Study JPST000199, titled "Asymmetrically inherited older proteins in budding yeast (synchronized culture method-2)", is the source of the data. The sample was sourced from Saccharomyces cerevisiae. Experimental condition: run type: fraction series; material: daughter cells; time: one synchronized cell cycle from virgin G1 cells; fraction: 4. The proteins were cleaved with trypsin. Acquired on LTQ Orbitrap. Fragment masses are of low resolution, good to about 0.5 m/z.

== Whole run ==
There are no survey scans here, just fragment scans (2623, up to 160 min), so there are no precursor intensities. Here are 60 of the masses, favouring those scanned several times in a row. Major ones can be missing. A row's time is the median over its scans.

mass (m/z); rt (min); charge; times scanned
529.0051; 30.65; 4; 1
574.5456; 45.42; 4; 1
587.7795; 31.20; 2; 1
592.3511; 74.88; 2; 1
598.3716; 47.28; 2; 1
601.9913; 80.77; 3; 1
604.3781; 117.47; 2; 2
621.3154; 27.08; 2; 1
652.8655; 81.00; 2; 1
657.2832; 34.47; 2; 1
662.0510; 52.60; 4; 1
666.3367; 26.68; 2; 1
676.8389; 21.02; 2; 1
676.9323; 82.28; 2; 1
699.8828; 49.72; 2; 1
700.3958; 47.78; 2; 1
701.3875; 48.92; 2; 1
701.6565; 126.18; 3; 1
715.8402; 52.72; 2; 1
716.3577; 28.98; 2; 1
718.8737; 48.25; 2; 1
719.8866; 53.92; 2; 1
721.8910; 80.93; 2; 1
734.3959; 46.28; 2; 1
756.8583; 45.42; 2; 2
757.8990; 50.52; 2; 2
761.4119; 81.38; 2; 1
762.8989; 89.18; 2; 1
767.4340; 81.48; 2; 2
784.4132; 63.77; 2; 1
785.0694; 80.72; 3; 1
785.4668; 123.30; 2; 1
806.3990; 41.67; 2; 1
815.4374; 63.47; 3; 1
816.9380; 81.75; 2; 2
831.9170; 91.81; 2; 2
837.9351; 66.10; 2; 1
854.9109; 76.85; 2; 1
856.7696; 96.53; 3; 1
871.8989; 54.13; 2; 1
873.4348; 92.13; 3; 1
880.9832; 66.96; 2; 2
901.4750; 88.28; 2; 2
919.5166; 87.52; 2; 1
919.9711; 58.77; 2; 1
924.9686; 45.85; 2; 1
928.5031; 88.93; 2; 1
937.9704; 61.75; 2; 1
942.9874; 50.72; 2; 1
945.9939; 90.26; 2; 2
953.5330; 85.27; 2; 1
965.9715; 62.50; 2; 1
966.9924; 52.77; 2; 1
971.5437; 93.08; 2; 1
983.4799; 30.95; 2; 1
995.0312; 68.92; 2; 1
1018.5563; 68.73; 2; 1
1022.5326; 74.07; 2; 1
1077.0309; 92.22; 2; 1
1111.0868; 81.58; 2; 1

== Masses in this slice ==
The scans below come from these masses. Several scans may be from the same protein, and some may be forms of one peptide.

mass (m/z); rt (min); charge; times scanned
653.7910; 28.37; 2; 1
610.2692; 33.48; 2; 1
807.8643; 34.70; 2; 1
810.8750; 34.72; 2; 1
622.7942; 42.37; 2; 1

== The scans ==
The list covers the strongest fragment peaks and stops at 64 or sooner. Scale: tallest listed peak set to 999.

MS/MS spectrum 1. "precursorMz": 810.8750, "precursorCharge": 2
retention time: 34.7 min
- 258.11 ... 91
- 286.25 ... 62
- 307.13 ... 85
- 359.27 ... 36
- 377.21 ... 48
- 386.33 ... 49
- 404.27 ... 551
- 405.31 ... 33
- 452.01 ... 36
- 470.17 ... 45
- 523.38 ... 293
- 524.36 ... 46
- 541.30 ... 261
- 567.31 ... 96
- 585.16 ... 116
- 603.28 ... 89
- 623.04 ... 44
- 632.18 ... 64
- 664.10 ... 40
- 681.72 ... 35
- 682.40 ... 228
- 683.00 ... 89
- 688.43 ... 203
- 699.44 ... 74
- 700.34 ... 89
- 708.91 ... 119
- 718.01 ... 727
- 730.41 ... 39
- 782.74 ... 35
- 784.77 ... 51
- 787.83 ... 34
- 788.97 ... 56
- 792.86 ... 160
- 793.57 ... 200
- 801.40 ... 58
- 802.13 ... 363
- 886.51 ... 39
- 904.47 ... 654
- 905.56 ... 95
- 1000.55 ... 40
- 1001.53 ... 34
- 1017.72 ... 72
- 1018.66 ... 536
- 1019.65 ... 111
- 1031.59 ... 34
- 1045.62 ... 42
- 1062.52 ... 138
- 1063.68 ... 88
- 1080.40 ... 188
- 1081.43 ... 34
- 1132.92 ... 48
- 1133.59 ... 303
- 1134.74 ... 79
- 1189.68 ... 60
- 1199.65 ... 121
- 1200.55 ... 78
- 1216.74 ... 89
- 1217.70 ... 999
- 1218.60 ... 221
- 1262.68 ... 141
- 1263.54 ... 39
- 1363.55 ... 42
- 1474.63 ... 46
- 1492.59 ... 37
Best match: GEATEDNPLFHPC[Carbamidomethyl]K[Label:13C(6)] [0.99]
From: ERAD-associated E3 ubiquitin-protein ligase DOA10 (SSM4, P40318)
Annotated peaks:
258.11,b3
359.27,b4
470.17,b5-H2O
567.31,y9 2+
585.16,b6-H2O
603.28,b6
682.40,y11 2+
699.44,b7-H2O
700.34,b7-NH3
708.91,y12-H2O 2+
718.01,y12 2+
802.13,parent-H2O 2+
886.51,y7-H2O
904.47,y7
905.56,y7 13C
1000.55,y8-H2O
1018.66,y8
1019.65,y8 13C
1133.59,y9
1134.74,y9 13C
1262.68,y10
1263.54,y10 13C
1363.55,y11

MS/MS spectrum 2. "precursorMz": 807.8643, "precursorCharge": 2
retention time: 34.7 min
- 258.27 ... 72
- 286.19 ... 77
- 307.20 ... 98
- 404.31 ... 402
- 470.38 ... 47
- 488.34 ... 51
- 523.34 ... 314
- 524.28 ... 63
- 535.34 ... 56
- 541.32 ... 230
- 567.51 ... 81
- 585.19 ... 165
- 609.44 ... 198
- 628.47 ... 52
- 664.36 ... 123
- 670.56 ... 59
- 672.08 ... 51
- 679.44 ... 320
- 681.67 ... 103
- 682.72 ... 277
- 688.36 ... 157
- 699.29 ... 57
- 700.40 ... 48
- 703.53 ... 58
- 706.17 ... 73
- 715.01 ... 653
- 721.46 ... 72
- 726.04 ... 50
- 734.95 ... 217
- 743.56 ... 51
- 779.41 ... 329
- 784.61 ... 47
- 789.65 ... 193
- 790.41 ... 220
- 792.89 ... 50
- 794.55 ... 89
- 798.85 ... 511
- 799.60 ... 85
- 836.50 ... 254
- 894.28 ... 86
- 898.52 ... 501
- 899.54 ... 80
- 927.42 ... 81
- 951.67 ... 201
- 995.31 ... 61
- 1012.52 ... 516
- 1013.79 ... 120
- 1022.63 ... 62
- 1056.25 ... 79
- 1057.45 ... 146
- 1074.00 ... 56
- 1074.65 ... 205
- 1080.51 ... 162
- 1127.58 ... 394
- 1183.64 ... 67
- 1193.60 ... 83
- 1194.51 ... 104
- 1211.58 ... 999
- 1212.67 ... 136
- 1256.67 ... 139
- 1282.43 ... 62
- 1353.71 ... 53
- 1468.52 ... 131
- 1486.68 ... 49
Relative to scan 1, this peptide measures about 6.02 Da lighter. Recurring here: that scan's b3. Moved by the same mass, divided by the ion's charge: scan 1's y7 to 898.52, y8 to 1012.52, y9 to 1127.58, y10 to 1256.67, y11 2+ to 679.44.
Best match: GEATEDNPLFHPC[Carbamidomethyl]K [0.99]
From: ERAD-associated E3 ubiquitin-protein ligase DOA10 (SSM4, P40318)
Annotated peaks:
258.27,b3
307.20,y2
404.31,y3
470.38,b5-H2O
488.34,b5
523.34,y4-H2O
541.32,y4
585.19,b6-H2O
679.44,y11 2+
688.36,y5
699.29,b7-H2O
715.01,y12 2+
734.95,b13 2+
779.41,y13 2+
798.85,parent-H2O 2+
898.52,y7
927.42,b9
1012.52,y8
1057.45,b10-NH3
1074.65,b10
1127.58,y9
1183.64,a11
1193.60,b11-H2O
1194.51,b11-NH3
1211.58,b11
1212.67,b11 13C
1256.67,y10
1468.52,b13

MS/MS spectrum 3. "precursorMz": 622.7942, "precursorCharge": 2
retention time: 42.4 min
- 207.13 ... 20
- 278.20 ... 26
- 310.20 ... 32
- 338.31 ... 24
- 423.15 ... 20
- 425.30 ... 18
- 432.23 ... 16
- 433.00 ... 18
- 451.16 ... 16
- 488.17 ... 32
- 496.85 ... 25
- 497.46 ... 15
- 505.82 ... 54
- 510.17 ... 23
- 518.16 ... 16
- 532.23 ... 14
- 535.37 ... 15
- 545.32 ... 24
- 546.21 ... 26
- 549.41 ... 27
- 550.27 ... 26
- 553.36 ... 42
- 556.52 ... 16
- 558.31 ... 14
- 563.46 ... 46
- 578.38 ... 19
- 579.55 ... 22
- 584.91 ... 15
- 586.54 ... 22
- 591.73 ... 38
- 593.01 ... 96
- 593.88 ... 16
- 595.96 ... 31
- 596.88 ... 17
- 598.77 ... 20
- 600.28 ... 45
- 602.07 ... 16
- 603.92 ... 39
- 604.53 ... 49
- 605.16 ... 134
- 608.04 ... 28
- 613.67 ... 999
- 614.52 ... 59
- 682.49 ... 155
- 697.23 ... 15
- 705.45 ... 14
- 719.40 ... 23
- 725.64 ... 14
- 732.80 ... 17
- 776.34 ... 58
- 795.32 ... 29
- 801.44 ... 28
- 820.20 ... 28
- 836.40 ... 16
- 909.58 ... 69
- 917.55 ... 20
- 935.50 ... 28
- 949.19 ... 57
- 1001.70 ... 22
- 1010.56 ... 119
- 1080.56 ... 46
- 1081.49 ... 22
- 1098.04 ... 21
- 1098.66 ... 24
Best match: SFTNIEQDYK [0.99]
From: Autophagy-related protein 20 (ATG20, Q07528)
Annotated peaks:
310.20,y2
505.82,y8 2+
545.32,b5-H2O
546.21,b5-NH3
553.36,y4
563.46,b5
579.55,y9 2+
613.67,parent-H2O 2+
682.49,y5
795.32,y6
909.58,y7
917.55,b8-H2O
935.50,b8
1010.56,y8
1080.56,b9-H2O
1098.66,b9

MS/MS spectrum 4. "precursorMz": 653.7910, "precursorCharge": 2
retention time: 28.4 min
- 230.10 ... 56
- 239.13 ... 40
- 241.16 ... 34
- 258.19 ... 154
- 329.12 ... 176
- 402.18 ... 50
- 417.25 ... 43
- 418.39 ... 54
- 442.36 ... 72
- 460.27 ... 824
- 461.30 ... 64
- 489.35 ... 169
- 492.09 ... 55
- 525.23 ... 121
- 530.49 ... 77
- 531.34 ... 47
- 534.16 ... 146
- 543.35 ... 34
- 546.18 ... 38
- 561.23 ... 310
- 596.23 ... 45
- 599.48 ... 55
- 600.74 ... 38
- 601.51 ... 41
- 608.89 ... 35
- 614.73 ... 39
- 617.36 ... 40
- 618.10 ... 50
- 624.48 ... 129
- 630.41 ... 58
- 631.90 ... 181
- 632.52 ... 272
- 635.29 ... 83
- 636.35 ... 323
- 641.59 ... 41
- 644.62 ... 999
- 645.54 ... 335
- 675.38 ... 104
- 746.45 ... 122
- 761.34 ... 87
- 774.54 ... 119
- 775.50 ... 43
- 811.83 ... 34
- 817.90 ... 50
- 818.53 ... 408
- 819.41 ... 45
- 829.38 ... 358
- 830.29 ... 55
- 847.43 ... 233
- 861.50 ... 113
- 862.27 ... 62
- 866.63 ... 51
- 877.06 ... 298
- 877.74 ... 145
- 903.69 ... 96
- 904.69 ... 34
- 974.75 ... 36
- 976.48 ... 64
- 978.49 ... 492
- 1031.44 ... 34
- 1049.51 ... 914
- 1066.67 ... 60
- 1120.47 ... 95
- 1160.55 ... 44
Best match: WAAC[Carbamidomethyl]GEATPSEK [0.99]
From: Mitochondrial ATPase complex subunit ATP10 (ATP10, P18496)
Annotated peaks:
230.10,a2
258.19,b2
329.12,b3
442.36,y4-H2O
460.27,y4
489.35,b4
525.23,y10 2+
543.35,y5-H2O
546.18,b5
561.23,y5
632.52,y6
644.62,parent-H2O 2+
675.38,b6
746.45,b7
761.34,y7
818.53,y8
829.38,b8-H2O
830.29,b8-H2O 13C
847.43,b8
978.49,y9
1049.51,y10
1120.47,y11
1160.55,b11

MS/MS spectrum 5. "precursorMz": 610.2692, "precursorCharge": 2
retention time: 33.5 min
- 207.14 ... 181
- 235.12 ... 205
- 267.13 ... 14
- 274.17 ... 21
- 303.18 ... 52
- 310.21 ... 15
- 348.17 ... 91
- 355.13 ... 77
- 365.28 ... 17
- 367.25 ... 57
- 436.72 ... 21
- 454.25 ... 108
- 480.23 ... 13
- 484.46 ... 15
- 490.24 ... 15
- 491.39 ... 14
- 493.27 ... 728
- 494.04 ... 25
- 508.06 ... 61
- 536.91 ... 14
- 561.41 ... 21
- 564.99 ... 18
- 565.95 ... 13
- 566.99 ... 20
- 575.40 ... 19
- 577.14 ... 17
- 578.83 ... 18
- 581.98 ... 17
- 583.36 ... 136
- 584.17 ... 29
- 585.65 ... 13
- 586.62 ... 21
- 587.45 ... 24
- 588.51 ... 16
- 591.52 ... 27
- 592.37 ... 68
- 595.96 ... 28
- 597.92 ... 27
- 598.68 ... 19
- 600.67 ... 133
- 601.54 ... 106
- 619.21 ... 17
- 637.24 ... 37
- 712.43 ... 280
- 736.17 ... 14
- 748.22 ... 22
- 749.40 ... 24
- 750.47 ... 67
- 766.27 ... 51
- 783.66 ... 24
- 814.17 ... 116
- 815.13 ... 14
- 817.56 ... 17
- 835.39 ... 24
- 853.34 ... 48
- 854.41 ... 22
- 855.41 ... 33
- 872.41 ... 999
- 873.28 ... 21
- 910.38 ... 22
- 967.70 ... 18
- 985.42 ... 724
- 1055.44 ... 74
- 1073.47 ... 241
Best match: SFIC[Carbamidomethyl]EESGYK [0.99]
From: Urea amidolyase (DUR1,2, P32528)
Annotated peaks:
207.14,a2
235.12,b2
310.21,y2
348.17,b3
367.25,y3
436.72,y7 2+
454.25,y4
493.27,y8 2+
583.36,y5
584.17,y5 13C
637.24,b5
712.43,y6
748.22,b6-H2O
766.27,b6
835.39,b7-H2O
853.34,b7
855.41,y7-NH3
872.41,y7
873.28,y7 13C
910.38,b8
985.42,y8
1055.44,b9-H2O
1073.47,b9

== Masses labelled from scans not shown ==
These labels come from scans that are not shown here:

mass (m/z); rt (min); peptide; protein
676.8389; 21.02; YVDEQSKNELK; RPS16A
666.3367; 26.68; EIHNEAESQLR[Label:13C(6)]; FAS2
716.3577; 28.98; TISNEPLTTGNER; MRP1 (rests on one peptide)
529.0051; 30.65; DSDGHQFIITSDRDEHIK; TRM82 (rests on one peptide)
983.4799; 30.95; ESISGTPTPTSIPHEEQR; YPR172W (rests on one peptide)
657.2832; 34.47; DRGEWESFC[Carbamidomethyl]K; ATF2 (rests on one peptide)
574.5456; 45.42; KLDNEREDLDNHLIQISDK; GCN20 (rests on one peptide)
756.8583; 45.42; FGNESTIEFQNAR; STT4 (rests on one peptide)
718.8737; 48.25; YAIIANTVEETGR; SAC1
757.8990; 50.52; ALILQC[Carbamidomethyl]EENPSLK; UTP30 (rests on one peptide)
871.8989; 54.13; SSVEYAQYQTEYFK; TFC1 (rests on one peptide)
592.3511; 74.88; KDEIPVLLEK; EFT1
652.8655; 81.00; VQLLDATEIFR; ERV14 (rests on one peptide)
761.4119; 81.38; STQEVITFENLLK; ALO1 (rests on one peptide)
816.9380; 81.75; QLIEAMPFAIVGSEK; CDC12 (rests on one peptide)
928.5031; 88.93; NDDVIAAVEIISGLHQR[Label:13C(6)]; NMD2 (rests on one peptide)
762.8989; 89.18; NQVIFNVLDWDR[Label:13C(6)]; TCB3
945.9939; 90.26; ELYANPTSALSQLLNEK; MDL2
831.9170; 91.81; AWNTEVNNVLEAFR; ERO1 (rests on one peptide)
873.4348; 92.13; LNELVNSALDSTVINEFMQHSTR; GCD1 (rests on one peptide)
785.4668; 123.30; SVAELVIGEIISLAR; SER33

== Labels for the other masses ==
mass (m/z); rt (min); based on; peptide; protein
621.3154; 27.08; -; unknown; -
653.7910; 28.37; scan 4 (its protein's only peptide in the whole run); WAAC[Carbamidomethyl]GEATPSEK; ATP10 (rests on one peptide)
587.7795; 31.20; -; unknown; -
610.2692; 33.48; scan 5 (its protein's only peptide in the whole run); SFIC[Carbamidomethyl]EESGYK; DUR1,2 (rests on one peptide)
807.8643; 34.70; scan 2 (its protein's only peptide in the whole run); GEATEDNPLFHPC[Carbamidomethyl]K; SSM4 (rests on one peptide)
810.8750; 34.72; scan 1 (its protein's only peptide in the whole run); GEATEDNPLFHPC[Carbamidomethyl]K[Label:13C(6)]; SSM4 (rests on one peptide)
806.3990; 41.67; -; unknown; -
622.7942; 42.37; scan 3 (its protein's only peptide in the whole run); SFTNIEQDYK; ATG20 (rests on one peptide)
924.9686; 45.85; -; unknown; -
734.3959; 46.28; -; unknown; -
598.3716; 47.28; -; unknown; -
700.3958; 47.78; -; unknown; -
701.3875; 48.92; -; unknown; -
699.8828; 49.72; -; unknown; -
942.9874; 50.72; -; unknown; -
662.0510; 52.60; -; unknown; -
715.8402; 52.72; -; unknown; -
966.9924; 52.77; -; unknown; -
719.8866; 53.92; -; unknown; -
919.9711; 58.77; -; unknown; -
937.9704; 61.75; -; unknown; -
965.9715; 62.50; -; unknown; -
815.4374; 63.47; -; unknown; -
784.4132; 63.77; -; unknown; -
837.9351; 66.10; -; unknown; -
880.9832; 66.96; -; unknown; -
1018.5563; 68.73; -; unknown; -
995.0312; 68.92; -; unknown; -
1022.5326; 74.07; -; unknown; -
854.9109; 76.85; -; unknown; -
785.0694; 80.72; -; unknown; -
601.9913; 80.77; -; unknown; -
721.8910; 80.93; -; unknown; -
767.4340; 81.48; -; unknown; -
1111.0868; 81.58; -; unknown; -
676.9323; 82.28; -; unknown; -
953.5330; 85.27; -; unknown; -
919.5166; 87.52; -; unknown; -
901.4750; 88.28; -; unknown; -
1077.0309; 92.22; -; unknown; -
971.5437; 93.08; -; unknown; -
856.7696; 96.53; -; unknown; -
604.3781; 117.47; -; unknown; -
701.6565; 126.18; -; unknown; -